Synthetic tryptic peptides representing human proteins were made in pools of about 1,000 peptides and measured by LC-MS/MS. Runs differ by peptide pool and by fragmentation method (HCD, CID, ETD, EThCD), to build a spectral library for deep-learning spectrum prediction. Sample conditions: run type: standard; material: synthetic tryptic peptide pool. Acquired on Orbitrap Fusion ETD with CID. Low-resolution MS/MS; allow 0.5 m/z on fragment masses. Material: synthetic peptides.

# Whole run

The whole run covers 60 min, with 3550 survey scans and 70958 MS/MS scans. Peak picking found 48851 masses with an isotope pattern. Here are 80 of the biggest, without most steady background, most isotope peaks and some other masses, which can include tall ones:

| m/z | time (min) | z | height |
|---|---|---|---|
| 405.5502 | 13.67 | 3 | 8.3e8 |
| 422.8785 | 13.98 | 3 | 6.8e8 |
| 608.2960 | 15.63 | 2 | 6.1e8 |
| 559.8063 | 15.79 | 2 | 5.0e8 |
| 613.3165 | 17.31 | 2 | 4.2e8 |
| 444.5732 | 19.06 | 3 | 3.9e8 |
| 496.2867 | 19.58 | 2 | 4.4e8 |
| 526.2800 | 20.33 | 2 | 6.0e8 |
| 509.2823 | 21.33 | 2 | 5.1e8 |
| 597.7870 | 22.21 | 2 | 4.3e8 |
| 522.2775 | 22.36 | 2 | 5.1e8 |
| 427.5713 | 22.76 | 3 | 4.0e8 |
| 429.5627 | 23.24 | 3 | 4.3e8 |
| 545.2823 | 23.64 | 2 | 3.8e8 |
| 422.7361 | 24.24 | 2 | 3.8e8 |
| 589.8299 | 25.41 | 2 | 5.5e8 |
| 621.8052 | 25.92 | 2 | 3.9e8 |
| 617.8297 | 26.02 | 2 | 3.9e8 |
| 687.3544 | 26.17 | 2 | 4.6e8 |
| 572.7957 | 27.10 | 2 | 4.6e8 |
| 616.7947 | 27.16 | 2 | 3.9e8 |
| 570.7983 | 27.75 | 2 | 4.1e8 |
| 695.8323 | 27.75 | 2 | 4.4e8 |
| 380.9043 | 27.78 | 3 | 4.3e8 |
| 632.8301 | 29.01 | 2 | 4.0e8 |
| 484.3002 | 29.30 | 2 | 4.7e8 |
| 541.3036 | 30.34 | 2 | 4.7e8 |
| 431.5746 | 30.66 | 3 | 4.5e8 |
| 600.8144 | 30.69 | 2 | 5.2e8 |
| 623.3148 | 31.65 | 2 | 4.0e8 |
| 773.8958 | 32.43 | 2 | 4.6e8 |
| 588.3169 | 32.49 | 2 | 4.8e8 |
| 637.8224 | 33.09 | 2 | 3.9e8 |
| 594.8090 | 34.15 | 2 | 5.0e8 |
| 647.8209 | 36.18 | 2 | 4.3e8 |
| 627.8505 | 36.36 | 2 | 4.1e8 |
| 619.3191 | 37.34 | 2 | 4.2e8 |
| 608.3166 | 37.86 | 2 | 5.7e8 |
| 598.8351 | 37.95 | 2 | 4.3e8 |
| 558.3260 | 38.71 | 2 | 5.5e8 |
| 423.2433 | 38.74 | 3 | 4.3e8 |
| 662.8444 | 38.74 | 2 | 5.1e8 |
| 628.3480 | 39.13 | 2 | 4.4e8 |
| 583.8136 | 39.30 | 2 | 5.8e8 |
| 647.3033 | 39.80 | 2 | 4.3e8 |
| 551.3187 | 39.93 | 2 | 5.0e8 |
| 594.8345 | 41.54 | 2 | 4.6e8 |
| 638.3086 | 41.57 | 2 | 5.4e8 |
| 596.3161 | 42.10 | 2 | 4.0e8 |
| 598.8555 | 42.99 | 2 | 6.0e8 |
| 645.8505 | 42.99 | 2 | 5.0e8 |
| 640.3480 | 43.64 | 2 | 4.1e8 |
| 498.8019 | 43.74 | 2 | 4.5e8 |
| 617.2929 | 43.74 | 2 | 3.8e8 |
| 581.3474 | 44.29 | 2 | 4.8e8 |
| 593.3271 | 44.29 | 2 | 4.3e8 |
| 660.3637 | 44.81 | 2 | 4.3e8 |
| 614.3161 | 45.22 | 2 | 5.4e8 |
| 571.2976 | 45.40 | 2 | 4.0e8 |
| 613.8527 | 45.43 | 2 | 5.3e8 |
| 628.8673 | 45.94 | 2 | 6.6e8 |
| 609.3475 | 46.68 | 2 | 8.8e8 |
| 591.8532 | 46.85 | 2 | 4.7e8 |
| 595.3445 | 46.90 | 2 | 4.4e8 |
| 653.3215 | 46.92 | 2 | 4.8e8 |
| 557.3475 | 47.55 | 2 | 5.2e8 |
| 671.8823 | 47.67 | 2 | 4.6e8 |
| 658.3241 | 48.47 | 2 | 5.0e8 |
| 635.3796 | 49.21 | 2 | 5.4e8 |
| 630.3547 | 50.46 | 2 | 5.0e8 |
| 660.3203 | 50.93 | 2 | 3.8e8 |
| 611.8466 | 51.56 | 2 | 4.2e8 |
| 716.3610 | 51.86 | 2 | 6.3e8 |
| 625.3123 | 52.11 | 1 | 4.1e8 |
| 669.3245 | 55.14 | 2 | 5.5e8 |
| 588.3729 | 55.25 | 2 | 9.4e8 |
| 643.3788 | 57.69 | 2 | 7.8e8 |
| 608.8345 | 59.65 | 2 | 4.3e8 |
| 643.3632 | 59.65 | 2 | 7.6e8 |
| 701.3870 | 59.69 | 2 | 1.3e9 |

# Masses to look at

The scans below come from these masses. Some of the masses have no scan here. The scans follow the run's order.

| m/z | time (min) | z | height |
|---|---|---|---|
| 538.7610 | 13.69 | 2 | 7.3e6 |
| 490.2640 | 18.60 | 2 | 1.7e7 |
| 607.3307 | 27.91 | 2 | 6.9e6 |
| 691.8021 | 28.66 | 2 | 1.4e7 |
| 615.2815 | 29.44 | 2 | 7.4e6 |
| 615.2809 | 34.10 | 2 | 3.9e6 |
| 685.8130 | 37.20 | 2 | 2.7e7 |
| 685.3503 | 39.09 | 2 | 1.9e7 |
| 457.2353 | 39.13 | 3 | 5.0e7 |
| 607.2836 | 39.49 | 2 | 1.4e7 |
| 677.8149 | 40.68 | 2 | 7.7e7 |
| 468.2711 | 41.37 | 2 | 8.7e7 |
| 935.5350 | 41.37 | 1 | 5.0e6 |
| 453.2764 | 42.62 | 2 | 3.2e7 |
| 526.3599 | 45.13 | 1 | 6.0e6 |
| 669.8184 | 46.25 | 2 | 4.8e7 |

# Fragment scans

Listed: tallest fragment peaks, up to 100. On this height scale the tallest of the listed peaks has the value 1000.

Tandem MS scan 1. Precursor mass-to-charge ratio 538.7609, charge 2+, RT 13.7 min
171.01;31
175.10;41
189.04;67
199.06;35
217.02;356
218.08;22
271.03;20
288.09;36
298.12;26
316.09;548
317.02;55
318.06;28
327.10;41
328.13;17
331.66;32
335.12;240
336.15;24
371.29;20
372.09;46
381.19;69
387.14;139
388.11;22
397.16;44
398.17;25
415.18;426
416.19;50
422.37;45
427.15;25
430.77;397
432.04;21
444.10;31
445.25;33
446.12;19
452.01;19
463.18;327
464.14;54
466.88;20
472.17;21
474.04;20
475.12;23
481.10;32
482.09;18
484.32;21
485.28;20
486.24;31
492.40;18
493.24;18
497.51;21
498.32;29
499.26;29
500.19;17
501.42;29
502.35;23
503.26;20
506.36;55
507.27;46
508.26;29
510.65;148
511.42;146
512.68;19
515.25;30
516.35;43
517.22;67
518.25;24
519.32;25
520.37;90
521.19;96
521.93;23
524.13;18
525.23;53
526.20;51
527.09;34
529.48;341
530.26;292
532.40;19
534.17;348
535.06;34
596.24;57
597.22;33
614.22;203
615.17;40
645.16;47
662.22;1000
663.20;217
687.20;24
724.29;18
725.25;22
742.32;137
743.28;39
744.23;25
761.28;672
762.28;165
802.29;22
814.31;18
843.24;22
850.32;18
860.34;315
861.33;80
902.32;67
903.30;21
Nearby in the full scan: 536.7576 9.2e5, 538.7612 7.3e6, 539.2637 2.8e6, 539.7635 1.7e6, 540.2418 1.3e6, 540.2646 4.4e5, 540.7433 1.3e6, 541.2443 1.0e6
Explained peaks: y1 +R = 175.10, y2 +C[+57.0215] = 335.12, y3 +Q = 463.18, y4 +A = 534.17, y5 +Q = 662.22, y6 +V = 761.28, y7 +V = 860.34, y7^2+ = 430.77, b2 +SE = 217.02, b3 +V = 316.09, b4 +V = 415.18, b6 +QA = 614.22, b7 +Q = 742.32, b8 +C[+57.0215] = 902.32, b2-H2O = 199.06, b3-H2O = 298.12, b4-H2O = 397.16, b5-H2O = 525.23, b6-H2O = 596.24, b7-NH3 = 725.25, a2 = 189.04, a3 = 288.09, a4 = 387.14, parent-H2O^2+ = 529.48, b4 M+1 = 416.19, y3 M+1 = 464.14, y4 M+1 = 535.06, b6 M+1 = 615.17, y5 M+1 = 663.20, y6 M+1 = 762.28, y7 M+1 = 861.33, b8 M+1 = 903.30
Potential peptides:
1) SEVVQAQC[+57.0215]R, probability 99%

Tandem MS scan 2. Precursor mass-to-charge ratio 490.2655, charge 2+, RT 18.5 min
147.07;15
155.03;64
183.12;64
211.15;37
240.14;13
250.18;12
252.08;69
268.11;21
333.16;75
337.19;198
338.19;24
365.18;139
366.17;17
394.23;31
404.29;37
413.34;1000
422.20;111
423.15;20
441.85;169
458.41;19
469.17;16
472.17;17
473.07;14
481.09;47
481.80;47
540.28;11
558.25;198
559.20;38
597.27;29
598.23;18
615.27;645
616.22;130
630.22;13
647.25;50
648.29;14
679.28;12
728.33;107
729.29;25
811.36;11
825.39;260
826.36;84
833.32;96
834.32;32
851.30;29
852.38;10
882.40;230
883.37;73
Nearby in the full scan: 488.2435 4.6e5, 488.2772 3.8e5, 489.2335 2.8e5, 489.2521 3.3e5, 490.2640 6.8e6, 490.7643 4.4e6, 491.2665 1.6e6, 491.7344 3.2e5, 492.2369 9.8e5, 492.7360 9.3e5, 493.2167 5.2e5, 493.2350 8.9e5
Explained peaks: y1 +K = 147.07, y3 +GE = 333.16, y5 +PQ = 558.25, y6 +G = 615.27, y7 +L = 728.33, y8 +P = 825.39, y8^2+ = 413.34, y9 +G = 882.40, y9^2+ = 441.85, b2 +PG = 155.03, b3 +P = 252.08, b4 +L = 365.18, b5 +G = 422.20, b7 +PQ = 647.25, b9 +GE = 833.32, y5-H2O = 540.28, y6-H2O = 597.27, a4 = 337.19, a5 = 394.23, b4 M+1 = 366.17, b5 M+1 = 423.15, y5 M+1 = 559.20, y6 M+1 = 616.22, b7 M+1 = 648.29, y7 M+1 = 729.29, y8 M+1 = 826.36, b9 M+1 = 834.32, y9 M+1 = 883.37
Potential peptides:
1) PGPLGPQGEK, probability 99%

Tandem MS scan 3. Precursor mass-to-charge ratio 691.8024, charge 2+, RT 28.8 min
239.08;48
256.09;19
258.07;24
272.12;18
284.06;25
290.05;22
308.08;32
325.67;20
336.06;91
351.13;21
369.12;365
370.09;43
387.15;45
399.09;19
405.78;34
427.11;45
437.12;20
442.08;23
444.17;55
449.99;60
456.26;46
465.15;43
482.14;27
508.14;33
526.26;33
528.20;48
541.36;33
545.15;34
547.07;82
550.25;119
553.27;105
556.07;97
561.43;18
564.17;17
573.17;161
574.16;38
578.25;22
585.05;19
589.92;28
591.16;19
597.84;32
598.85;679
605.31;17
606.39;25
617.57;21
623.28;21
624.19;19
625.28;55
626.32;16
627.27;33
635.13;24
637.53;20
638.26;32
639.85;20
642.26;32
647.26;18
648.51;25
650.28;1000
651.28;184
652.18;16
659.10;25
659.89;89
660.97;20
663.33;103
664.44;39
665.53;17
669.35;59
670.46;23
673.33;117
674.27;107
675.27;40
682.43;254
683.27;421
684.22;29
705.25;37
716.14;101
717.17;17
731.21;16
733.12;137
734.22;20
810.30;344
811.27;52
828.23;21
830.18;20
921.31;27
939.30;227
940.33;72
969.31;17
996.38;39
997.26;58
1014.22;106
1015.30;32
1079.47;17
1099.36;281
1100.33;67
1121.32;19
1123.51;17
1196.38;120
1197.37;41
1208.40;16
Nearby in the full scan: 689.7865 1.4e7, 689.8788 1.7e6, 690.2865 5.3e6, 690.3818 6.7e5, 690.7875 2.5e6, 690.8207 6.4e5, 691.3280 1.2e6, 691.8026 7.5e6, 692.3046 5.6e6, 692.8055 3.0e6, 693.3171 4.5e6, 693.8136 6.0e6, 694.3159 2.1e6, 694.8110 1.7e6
Explained peaks: y2 +PR = 272.12, y3 +P = 369.12, y4 +S = 456.26, y5 +P = 553.27, y6 +P = 650.28, y7 +C[+57.0215] = 810.30, y8 +E = 939.30, y9 +C[+57.0215] = 1099.36, y9^2+ = 550.25, y10 +P = 1196.38, y10^2+ = 598.85, b2 +WP = 284.06, b3 +C[+57.0215] = 444.17, b4 +E = 573.17, b5 +C[+57.0215] = 733.12, b6 +P = 830.18, b8 +PS = 1014.22, b10 +PP = 1208.40, y3-H2O = 351.13, y8-H2O = 921.31, b4-NH3 = 556.07, b5-NH3 = 716.14, a4 = 545.15, y3 M+1 = 370.09, b4 M+1 = 574.16, y6 M+1 = 651.28, b5-NH3 M+1 = 717.17, b5 M+1 = 734.22, y7 M+1 = 811.27, y8 M+1 = 940.33, b8 M+1 = 1015.30, y9 M+1 = 1100.33, y10 M+1 = 1197.37
Potential peptides:
1) WPC[+57.0215]EC[+57.0215]PPSPPR, probability 99%

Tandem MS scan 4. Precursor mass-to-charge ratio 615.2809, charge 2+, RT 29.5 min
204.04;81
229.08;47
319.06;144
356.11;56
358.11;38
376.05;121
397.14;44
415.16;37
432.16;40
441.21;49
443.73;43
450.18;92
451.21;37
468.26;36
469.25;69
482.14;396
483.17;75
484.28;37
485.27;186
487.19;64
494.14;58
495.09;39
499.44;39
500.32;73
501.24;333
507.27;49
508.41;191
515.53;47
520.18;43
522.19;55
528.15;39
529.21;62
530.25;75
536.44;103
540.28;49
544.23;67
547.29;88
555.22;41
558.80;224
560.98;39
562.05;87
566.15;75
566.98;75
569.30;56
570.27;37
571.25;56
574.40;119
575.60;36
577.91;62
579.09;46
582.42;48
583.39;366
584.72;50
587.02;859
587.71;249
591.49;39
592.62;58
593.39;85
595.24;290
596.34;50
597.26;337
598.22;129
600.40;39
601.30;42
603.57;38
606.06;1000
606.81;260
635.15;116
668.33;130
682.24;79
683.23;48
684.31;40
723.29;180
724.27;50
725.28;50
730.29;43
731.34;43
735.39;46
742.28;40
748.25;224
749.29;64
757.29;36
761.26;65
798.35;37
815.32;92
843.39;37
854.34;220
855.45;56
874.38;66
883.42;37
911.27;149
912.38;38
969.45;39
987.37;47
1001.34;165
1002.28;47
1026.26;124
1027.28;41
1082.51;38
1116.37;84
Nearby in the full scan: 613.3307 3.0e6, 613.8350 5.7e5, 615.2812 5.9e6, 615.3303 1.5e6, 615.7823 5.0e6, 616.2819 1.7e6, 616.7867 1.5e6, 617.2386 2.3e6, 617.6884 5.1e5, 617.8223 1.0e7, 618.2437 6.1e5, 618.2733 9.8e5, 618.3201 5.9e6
Explained peaks: y2 +GK = 204.04, y3 +D = 319.06, y4 +Y = 482.14, y5 +I = 595.24, y6 +Q = 723.29, y7 +M = 854.34, y8 +M[+15.9949] = 1001.34, y8^2+ = 501.24, y9 +D = 1116.37, y9^2+ = 558.80, b2 +LD = 229.08, b3 +M[+15.9949] = 376.05, b5 +MQ = 635.15, b6 +I = 748.25, b7 +Y = 911.27, b8 +D = 1026.26, b3-H2O = 358.11, b6-H2O = 730.29, parent-H2O^2+ = 606.06, y4 M+1 = 483.17, y5 M+1 = 596.34, y6 M+1 = 724.27, b6 M+1 = 749.29, y7 M+1 = 855.45, b7 M+1 = 912.38, y8 M+1 = 1002.28, b8 M+1 = 1027.28
Potential peptides:
1) LDM[+15.9949]MQIYDGK, probability 99%

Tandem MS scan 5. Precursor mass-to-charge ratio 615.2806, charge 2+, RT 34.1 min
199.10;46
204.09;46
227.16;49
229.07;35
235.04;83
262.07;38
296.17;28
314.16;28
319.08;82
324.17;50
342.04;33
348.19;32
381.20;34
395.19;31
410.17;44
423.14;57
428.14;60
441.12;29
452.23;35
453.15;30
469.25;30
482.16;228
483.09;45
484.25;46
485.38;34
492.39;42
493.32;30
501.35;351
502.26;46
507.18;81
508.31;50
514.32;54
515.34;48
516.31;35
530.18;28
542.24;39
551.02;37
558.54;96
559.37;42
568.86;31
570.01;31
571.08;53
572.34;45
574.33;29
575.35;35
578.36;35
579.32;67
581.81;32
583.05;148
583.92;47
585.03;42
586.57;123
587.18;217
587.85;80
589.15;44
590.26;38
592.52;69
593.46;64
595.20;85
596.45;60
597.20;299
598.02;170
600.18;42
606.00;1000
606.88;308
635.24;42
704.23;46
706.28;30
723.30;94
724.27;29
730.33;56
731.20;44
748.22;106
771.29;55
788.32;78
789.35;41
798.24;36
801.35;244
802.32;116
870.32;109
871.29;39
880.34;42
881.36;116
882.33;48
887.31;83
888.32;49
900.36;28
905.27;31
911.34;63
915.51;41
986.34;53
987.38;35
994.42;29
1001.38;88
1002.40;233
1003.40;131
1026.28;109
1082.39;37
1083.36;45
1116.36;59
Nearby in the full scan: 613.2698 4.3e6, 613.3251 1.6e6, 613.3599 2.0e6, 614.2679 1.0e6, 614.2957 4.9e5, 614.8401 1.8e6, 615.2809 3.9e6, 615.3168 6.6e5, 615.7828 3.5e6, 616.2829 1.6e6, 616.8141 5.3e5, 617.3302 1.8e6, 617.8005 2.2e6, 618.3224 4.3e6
Same precursor as scan 4, but 5 min later. A modification may sit on another residue here, which would move the fragments between the two sites. Recurring here: that scan's y3, y4, y5, y6, y8, y8^2+, y9 and y9^2+.
Explained peaks: y2 +GK = 204.09, y3 +D = 319.08, y4 +Y = 482.16, y5 +I = 595.20, y6 +Q = 723.30, y7 +M[+15.9949] = 870.32, y8 +M = 1001.38, y8^2+ = 501.35, y9 +D = 1116.36, y9^2+ = 558.54, b2 +LD = 229.07, b4 +MM[+15.9949] = 507.18, b5 +Q = 635.24, b6 +I = 748.22, b7 +Y = 911.34, b8 +D = 1026.28, b9 +G = 1083.36, y6-NH3 = 706.28, b3-H2O = 342.04, b6-H2O = 730.33, parent-H2O^2+ = 606.00, y4 M+1 = 483.09, y6 M+1 = 724.27, y7 M+1 = 871.29
Potential peptides:
1) LDMM[+15.9949]QIYDGK, probability 95%

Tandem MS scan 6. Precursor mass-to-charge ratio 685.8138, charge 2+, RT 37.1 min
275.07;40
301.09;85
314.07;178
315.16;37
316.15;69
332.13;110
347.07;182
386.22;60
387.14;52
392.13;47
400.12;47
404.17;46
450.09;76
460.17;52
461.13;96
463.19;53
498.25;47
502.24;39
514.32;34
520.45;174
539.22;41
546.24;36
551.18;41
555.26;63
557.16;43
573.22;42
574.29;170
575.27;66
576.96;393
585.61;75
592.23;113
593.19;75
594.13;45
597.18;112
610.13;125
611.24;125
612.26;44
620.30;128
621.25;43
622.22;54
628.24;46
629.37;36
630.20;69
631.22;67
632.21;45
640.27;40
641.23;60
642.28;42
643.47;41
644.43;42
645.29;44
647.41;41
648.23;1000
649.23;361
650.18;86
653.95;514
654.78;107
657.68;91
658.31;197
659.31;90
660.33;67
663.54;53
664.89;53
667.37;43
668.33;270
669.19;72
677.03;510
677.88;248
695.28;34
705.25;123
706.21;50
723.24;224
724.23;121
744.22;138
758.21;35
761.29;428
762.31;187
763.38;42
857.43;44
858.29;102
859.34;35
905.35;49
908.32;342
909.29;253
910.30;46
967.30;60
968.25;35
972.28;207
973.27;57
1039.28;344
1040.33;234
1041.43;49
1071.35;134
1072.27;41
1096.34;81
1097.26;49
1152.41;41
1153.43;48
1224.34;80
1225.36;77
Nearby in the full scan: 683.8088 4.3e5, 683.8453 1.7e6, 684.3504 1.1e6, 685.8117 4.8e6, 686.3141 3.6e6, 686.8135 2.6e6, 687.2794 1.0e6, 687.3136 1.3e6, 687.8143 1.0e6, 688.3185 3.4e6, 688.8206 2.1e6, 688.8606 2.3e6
Explained peaks: y2 +QK = 275.07, y3 +E = 404.17, y4 +M[+15.9949] = 551.18, y5 +P = 648.23, y6 +L = 761.29, y7 +M[+15.9949] = 908.32, y8 +M = 1039.28, y8^2+ = 520.45, y9 +I = 1152.41, y9^2+ = 576.96, y10^2+ +S = 620.30, b3 +MSI = 332.13, b4 +M = 463.19, b5 +M[+15.9949] = 610.13, b6 +L = 723.24, b8 +PM[+15.9949] = 967.30, b9 +E = 1096.34, b10 +Q = 1224.34, y3-H2O = 386.22, y5-H2O = 630.20, y6-NH3 = 744.22, b3-H2O = 314.07, b5-H2O = 592.23, b6-H2O = 705.25, a6 = 695.28, parent-H2O^2+ = 677.03, y5 M+1 = 649.23, b6-H2O M+1 = 706.21, b6 M+1 = 724.23, y6 M+1 = 762.31, y7 M+1 = 909.29, b8 M+1 = 968.25, y8 M+1 = 1040.33, b9 M+1 = 1097.26, b10 M+1 = 1225.36
Potential peptides:
1) MSIMM[+15.9949]LPM[+15.9949]EQK, probability 98%

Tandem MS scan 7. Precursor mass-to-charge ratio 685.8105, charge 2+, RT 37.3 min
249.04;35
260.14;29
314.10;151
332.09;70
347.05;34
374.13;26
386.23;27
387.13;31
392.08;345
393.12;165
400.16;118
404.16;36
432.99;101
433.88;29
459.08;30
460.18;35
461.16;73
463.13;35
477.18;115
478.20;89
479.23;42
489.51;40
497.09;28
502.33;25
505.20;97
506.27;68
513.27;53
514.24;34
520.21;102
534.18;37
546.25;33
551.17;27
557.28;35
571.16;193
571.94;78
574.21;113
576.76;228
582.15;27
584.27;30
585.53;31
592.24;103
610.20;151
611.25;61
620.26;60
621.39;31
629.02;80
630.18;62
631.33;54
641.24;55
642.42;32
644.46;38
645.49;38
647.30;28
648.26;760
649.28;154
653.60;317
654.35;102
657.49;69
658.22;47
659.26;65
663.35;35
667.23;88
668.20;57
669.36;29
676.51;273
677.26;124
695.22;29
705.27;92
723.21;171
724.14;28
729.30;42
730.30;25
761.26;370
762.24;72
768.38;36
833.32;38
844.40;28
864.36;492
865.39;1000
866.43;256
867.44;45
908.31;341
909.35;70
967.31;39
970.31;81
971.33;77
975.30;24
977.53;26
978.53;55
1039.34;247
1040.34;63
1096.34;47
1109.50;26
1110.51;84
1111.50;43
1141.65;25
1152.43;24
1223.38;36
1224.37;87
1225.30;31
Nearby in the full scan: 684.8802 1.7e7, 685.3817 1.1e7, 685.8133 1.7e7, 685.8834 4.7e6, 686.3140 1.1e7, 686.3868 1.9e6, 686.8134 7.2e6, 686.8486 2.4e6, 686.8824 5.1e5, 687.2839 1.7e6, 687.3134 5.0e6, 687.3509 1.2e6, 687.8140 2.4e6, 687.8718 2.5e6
Same precursor as scan 6 and at about the same time. Recurring here: that scan's y4, y5, y6, y7, y8, y8^2+, y9 and y9^2+.
Explained peaks: y3 +EQK = 404.16, y4 +M[+15.9949] = 551.17, y5 +P = 648.26, y6 +L = 761.26, y7 +M[+15.9949] = 908.31, y8 +M = 1039.34, y8^2+ = 520.21, y9 +I = 1152.43, y9^2+ = 576.76, b3 +MSI = 332.09, b4 +M = 463.13, b5 +M[+15.9949] = 610.20, b6 +L = 723.21, b8 +PM[+15.9949] = 967.31, b9 +E = 1096.34, b10 +Q = 1224.37, y3-NH3 = 387.13, y4-NH3 = 534.18, b3-H2O = 314.10, b6-H2O = 705.27, a5 = 582.15, a6 = 695.22, parent-H2O^2+ = 676.51, b5 M+1 = 611.25, y5 M+1 = 649.28, b6 M+1 = 724.14, y6 M+1 = 762.24, y7 M+1 = 909.35, y8 M+1 = 1040.34, b10 M+1 = 1225.30
Potential peptides:
1) MSIMM[+15.9949]LPM[+15.9949]EQK, probability 85%
2) MSIM[+15.9949]MLPM[+15.9949]EQK, probability 15%

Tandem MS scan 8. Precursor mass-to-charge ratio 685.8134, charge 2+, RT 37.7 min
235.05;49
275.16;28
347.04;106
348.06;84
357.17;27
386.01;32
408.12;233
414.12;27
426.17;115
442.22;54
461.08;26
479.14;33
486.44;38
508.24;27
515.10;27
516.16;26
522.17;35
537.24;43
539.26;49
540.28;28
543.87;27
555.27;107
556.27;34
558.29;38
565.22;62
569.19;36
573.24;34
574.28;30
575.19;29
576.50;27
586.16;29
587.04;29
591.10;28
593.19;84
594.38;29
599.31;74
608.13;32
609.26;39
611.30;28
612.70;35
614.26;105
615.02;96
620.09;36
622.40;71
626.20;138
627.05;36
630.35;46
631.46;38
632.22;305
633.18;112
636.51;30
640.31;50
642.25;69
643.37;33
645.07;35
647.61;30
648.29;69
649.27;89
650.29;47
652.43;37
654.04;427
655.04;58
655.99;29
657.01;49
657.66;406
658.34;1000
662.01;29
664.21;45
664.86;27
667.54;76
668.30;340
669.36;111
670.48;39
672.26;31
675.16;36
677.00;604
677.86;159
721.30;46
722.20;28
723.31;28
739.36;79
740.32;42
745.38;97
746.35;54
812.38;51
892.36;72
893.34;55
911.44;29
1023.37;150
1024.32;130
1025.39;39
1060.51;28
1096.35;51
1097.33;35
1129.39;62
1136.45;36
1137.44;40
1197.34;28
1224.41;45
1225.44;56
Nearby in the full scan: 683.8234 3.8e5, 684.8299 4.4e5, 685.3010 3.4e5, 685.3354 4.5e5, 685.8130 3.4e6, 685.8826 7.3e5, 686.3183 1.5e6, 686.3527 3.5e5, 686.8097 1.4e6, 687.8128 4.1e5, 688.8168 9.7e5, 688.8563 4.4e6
Same precursor as scan 6. A modification may sit on another residue here, which would move the fragments between the two sites. The peaks in common include scan 6's b9, b10 and y2.
Explained peaks: y2 +QK = 275.16, y5 +PME = 632.22, y6 +L = 745.38, y7 +M[+15.9949] = 892.36, y8 +M = 1023.37, y9 +I = 1136.45, b2 +M[+15.9949]S = 235.05, b3 +I = 348.06, b4 +M = 479.14, b5 +M[+15.9949] = 626.20, b6 +L = 739.36, b9 +PME = 1096.35, b10 +Q = 1224.41, y5-H2O = 614.26, b4-H2O = 461.08, b5-H2O = 608.13, b6-H2O = 721.30, parent-H2O^2+ = 677.00, b5 M+1 = 627.05, y5 M+1 = 633.18, b6-H2O M+1 = 722.20, b6 M+1 = 740.32, y6 M+1 = 746.35, b9 M+1 = 1097.33
Potential peptides:
1) M[+15.9949]SIMM[+15.9949]LPMEQK, probability 98%

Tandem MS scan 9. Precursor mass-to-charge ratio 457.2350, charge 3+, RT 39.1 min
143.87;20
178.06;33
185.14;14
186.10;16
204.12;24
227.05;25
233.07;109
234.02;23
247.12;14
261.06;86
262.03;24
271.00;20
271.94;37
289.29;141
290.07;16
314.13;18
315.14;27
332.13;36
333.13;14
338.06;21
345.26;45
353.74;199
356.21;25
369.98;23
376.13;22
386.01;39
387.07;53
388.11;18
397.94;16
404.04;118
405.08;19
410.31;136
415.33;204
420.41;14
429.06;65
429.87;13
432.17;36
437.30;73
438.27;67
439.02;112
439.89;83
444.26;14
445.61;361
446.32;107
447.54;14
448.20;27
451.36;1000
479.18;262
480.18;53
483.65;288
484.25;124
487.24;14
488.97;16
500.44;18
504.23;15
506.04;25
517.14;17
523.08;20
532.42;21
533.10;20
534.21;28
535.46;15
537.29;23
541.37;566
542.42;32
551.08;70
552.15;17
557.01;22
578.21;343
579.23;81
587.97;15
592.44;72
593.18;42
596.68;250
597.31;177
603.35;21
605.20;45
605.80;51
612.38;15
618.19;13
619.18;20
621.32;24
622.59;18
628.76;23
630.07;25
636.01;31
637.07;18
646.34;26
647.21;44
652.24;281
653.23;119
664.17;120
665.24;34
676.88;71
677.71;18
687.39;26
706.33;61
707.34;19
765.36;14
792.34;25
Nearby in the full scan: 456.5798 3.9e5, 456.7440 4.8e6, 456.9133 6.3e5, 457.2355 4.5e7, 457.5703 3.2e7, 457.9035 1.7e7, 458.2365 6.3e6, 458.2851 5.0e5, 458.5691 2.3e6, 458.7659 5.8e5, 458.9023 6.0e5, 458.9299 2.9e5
Explained peaks: y2 +GK = 204.12, y3 +Q = 332.13, y4 +F = 479.18, y5 +V = 578.21, y6 +K = 706.33, y6^2+ = 353.74, y7^2+ +L = 410.31, y8^2+ +F = 483.65, y9^2+ +D = 541.37, b3 +C[+57.0215]QD = 404.04, b4 +F = 551.08, b5 +L = 664.17, b6 +K = 792.34, b7^2+ +V = 446.32, y3-NH3 = 315.14, b2-H2O = 271.00, b3-H2O = 386.01, b3-NH3 = 387.07, b4-H2O = 533.10, a2 = 261.06, parent-H2O^3+ = 451.36, b3-NH3 M+1 = 388.11, b3 M+1 = 405.08, y4 M+1 = 480.18, b4 M+1 = 552.15, y5 M+1 = 579.23, b5 M+1 = 665.24, y6 M+1 = 707.34
Potential peptides:
1) C[+57.0215]QDFLKVFQGK, probability 99%

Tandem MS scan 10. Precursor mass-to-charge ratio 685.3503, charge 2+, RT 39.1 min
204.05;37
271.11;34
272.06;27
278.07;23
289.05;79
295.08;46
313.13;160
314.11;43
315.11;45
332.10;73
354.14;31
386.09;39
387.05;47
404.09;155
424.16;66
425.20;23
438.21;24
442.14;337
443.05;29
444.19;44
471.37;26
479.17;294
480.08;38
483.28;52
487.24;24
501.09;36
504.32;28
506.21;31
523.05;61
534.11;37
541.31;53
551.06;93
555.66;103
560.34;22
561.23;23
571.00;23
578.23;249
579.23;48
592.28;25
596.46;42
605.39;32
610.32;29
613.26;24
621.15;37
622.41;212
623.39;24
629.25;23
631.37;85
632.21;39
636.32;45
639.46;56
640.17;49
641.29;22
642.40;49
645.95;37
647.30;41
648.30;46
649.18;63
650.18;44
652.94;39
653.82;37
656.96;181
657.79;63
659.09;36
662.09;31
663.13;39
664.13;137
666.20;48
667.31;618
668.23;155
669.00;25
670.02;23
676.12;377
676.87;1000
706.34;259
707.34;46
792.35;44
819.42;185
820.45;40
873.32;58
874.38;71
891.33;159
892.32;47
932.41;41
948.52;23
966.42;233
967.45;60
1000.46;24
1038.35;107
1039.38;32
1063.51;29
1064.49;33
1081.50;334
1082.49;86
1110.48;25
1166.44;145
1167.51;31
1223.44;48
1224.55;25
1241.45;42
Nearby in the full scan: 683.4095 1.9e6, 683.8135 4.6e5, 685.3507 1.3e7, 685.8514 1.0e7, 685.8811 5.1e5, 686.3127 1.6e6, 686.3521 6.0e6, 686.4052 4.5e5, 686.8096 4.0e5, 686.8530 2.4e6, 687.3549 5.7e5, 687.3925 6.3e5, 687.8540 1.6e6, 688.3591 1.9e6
The same neutral mass as scan 9, at another charge and at about the same time. Recurring here: scan 9's b4, b5, b6, y2, y3, y4, y5 and y6.
Explained peaks: y2 +GK = 204.05, y3 +Q = 332.10, y4 +F = 479.17, y5 +V = 578.23, y6 +K = 706.34, y7 +L = 819.42, y8 +F = 966.42, y9 +D = 1081.50, b2 +C[+57.0215]Q = 289.05, b3 +D = 404.09, b4 +F = 551.06, b5 +L = 664.13, b6 +K = 792.35, b7 +V = 891.33, b8 +F = 1038.35, b9 +Q = 1166.44, b10 +G = 1223.44, y3-NH3 = 315.11, y5-NH3 = 561.23, y9-H2O = 1063.51, y9-NH3 = 1064.49, b3-H2O = 386.09, b3-NH3 = 387.05, b4-NH3 = 534.11, b7-H2O = 873.32, b7-NH3 = 874.38, a4 = 523.05, parent-H2O^2+ = 676.12, y4 M+1 = 480.08, y5 M+1 = 579.23, y6 M+1 = 707.34, y7 M+1 = 820.45, b7 M+1 = 892.32, y8 M+1 = 967.45, b8 M+1 = 1039.38, y9 M+1 = 1082.49, b9 M+1 = 1167.51, b10 M+1 = 1224.55
Potential peptides:
1) C[+57.0215]QDFLKVFQGK, probability 99%

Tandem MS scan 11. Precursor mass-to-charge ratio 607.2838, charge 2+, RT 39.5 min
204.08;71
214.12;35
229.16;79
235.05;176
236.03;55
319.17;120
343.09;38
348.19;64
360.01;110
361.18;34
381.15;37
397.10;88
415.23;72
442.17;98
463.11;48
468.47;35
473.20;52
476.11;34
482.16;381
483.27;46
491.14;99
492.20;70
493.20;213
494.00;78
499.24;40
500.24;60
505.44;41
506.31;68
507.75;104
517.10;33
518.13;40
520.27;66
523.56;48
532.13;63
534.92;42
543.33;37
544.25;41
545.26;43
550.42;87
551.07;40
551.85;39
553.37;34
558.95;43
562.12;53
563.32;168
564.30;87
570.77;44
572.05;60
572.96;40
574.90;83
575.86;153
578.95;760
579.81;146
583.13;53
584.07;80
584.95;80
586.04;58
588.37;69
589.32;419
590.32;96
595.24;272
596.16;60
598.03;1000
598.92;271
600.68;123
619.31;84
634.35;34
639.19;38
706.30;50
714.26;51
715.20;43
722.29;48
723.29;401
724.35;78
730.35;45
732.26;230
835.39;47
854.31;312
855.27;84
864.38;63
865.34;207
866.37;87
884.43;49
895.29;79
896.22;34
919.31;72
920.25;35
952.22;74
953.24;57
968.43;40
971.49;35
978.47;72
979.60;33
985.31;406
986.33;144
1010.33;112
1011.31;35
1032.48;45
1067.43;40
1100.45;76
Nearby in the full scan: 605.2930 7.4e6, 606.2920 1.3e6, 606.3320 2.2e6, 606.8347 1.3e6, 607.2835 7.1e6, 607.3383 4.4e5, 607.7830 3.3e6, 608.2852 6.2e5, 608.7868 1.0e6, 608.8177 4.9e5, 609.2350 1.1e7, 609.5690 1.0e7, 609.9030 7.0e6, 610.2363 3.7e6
Relative to scan 5, the neutral mass is about 15.99 Da lighter. Shared peaks include scan 5's b2, y2, y3, y4, y5 and y6. Shifted by that mass: that scan's b4 to 491.14, b5 to 619.31, b6 to 732.26, b7 to 895.29, b8 to 1010.33.
Explained peaks: y2 +GK = 204.08, y3 +D = 319.17, y4 +Y = 482.16, y5 +I = 595.24, y6 +Q = 723.29, y7 +M = 854.31, y8 +M = 985.31, y8^2+ = 493.20, y9 +D = 1100.45, b2 +LD = 229.16, b3 +M = 360.01, b4 +M = 491.14, b5 +Q = 619.31, b6 +I = 732.26, b7 +Y = 895.29, b8 +D = 1010.33, b9 +G = 1067.43, y6-NH3 = 706.30, b4-H2O = 473.20, b6-H2O = 714.26, a4 = 463.11, parent-H2O^2+ = 598.03, b3 M+1 = 361.18, y4 M+1 = 483.27, y5 M+1 = 596.16, y6 M+1 = 724.35, y7 M+1 = 855.27, b7 M+1 = 896.22, y8 M+1 = 986.33, b8 M+1 = 1011.31
Potential peptides:
1) LDMMQIYDGK, probability 99%

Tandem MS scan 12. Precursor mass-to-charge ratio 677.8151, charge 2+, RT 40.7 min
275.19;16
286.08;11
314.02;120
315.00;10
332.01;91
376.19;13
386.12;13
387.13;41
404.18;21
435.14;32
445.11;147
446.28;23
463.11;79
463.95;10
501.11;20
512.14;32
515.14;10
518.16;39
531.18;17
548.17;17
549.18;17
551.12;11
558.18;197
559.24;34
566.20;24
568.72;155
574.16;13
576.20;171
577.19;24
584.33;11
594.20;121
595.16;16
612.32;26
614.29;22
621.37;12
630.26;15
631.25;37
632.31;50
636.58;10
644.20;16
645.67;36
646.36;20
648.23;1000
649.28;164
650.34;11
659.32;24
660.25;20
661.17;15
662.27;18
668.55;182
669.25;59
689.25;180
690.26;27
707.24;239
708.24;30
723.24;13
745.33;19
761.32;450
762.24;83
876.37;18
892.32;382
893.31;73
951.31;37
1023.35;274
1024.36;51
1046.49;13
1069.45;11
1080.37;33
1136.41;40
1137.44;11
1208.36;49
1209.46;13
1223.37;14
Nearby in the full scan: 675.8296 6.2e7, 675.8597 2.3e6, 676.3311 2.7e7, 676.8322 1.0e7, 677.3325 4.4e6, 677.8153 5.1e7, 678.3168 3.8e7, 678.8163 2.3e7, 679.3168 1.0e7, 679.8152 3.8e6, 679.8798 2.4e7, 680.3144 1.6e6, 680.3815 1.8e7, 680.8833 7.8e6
Relative to scan 7, this peptide measures about 15.99 Da lighter. Recurring here: that scan's b3, b4, y3, y5 and y6. Moved by the same mass: that scan's b5 to 594.20, b6 to 707.24, b8 to 951.31, b9 to 1080.37, b10 to 1208.36.
Explained peaks: y3 +EQK = 404.18, y5 +PM[+15.9949] = 648.23, y6 +L = 761.32, y7 +M = 892.32, y8 +M = 1023.35, y8^2+ = 512.14, y9 +I = 1136.41, y9^2+ = 568.72, y10^2+ +S = 612.32, b3 +MSI = 332.01, b4 +M = 463.11, b5 +M = 594.20, b6 +L = 707.24, b8 +PM[+15.9949] = 951.31, b9 +E = 1080.37, b10 +Q = 1208.36, y3-NH3 = 387.13, y5-NH3 = 631.25, b3-H2O = 314.02, b4-H2O = 445.11, b5-H2O = 576.20, b6-H2O = 689.25, a4 = 435.14, a5 = 566.20, parent-H2O^2+ = 668.55, b4-H2O M+1 = 446.28, b4 M+1 = 463.95, b5-H2O M+1 = 577.19, b5 M+1 = 595.16, y5 M+1 = 649.28, b6 M+1 = 708.24, y6 M+1 = 762.24, y7 M+1 = 893.31, y8 M+1 = 1024.36, y9 M+1 = 1137.44, b10 M+1 = 1209.46
Potential peptides:
1) MSIMMLPM[+15.9949]EQK, probability 99%

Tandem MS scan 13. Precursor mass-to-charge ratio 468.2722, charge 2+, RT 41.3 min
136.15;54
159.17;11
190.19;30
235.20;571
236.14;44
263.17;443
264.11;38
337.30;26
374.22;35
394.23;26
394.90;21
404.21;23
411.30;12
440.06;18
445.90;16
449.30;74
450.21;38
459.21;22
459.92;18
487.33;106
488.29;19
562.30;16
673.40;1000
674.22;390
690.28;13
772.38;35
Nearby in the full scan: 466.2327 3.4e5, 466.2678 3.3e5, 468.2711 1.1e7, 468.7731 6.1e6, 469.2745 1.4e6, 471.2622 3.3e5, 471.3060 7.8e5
Explained peaks: y3 +NLK = 374.22, y4 +I = 487.33, y5 +W = 673.40, y5^2+ = 337.30, b2 +YV = 263.17, b3 +W = 449.30, b4 +I = 562.30, a2 = 235.20, parent-H2O^2+ = 459.21, immonium W = 159.17, y4 M+1 = 488.29, y5 M+1 = 674.22
Potential peptides:
1) YVWINLK, probability 98%

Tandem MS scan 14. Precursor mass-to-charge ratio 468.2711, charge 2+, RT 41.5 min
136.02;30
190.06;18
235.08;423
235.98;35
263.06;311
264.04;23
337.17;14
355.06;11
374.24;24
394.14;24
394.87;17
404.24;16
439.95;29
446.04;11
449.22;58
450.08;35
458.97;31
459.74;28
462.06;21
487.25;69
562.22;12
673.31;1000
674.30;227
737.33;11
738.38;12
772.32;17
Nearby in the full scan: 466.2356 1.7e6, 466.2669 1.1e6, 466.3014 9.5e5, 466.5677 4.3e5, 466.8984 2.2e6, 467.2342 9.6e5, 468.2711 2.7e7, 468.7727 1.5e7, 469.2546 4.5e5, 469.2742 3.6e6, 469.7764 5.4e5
Same precursor as scan 13 and at about the same time. Recurring here: scan 13's b2, b3, b4, y3, y4 and y5.
Explained peaks: y3 +NLK = 374.24, y4 +I = 487.25, y5 +W = 673.31, b2 +YV = 263.06, b3 +W = 449.22, b4 +I = 562.22, a2 = 235.08, y5 M+1 = 674.30
Potential peptides:
1) YVWINLK, probability 98%

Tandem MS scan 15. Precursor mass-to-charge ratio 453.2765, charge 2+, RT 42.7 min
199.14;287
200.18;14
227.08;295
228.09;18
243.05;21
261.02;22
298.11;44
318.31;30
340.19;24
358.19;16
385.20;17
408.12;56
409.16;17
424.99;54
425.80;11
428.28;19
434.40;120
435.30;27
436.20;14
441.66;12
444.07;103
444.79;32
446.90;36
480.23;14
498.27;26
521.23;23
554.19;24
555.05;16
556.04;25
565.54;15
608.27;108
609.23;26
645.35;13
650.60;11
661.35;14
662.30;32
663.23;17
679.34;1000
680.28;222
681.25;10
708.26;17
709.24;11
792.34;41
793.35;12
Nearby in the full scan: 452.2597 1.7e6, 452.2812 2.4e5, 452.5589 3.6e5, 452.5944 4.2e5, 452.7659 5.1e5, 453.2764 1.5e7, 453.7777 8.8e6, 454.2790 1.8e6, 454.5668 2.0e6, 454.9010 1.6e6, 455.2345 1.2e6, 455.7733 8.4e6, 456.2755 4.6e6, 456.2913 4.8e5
Explained peaks: y3 +GGK = 261.02, y4 +F = 408.12, y5 +L = 521.23, y6 +S = 608.27, y7 +A = 679.34, y7^2+ = 340.19, y8 +L = 792.34, b2 +LL = 227.08, b3 +A = 298.11, b5 +SL = 498.27, y3-H2O = 243.05, y7-NH3 = 662.30, a2 = 199.14, parent-H2O^2+ = 444.07, y4 M+1 = 409.16, y6 M+1 = 609.23, y7-NH3 M+1 = 663.23, y7 M+1 = 680.28, y8 M+1 = 793.35
Potential peptides:
1) LLASLFGGK, probability 99%

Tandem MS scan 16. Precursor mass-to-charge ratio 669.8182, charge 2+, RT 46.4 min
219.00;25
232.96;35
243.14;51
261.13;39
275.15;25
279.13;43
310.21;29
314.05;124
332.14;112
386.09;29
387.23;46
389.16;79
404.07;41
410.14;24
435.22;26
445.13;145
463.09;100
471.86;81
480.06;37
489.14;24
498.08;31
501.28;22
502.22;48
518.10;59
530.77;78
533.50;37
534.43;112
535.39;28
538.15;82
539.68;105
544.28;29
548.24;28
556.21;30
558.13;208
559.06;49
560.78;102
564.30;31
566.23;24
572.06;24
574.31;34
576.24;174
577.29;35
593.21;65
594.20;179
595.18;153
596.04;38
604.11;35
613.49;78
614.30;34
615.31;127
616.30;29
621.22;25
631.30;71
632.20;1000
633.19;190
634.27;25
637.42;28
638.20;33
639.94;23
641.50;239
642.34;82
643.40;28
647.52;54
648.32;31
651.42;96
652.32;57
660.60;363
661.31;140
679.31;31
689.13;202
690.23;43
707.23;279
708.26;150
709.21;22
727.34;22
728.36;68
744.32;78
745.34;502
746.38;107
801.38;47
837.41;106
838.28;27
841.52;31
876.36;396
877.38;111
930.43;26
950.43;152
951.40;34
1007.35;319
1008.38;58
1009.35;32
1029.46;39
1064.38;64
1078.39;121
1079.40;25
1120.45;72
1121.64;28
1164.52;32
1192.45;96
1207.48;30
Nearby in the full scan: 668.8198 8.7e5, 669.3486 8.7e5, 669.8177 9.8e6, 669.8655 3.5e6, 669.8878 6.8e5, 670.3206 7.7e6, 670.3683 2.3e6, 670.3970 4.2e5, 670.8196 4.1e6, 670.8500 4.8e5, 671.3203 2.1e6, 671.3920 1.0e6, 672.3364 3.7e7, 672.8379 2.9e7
Compared with scan 12, this peptide measures about 15.99 Da lighter. Recurring here: that scan's b3, b4, b5, b6 and y3. Moved by the same mass: scan 12's b9 to 1064.38, b10 to 1192.45, y5 to 632.20, y6 to 745.34, y7 to 876.36.
Explained peaks: y2 +QK = 275.15, y3 +E = 404.07, y5 +PM = 632.20, y6 +L = 745.34, y7 +M = 876.36, y8 +M = 1007.35, y9 +I = 1120.45, y9^2+ = 560.78, y10 +S = 1207.48, b2 +MS = 219.00, b3 +I = 332.14, b4 +M = 463.09, b5 +M = 594.20, b6 +L = 707.23, b9 +PME = 1064.38, b10 +Q = 1192.45, y3-H2O = 386.09, y5-NH3 = 615.31, y6-H2O = 727.34, y6-NH3 = 728.36, b3-H2O = 314.05, b4-H2O = 445.13, b5-H2O = 576.24, a4 = 435.22, a5 = 566.23, a6 = 679.31, parent-H2O^2+ = 660.60, b5-H2O M+1 = 577.29, y5-NH3 M+1 = 616.30, y5 M+1 = 633.19, b6 M+1 = 708.26, y6 M+1 = 746.38, y7 M+1 = 877.38, y8 M+1 = 1008.38, y9 M+1 = 1121.64
Potential peptides:
1) MSIMMLPMEQK, probability 99%

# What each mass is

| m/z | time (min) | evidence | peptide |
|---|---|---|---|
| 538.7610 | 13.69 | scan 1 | SEVVQAQC[+57.0215]R |
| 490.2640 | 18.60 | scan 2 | PGPLGPQGEK |
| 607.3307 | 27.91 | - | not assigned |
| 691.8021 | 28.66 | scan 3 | WPC[+57.0215]EC[+57.0215]PPSPPR |
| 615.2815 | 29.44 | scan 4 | LDM[+15.9949]MQIYDGK |
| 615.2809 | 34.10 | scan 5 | LDMM[+15.9949]QIYDGK |
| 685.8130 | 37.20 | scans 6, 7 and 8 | M[+15.9949]SIMM[+15.9949]LPMEQK |
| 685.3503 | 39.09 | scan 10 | C[+57.0215]QDFLKVFQGK |
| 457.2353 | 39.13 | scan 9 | C[+57.0215]QDFLKVFQGK |
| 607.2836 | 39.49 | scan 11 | LDMMQIYDGK |
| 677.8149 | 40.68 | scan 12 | MSIMMLPM[+15.9949]EQK |
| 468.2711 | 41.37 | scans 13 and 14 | YVWINLK |
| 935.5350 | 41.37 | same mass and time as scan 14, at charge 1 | YVWINLK |
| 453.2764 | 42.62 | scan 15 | LLASLFGGK |
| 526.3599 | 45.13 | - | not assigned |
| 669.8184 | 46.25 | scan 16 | MSIMMLPMEQK |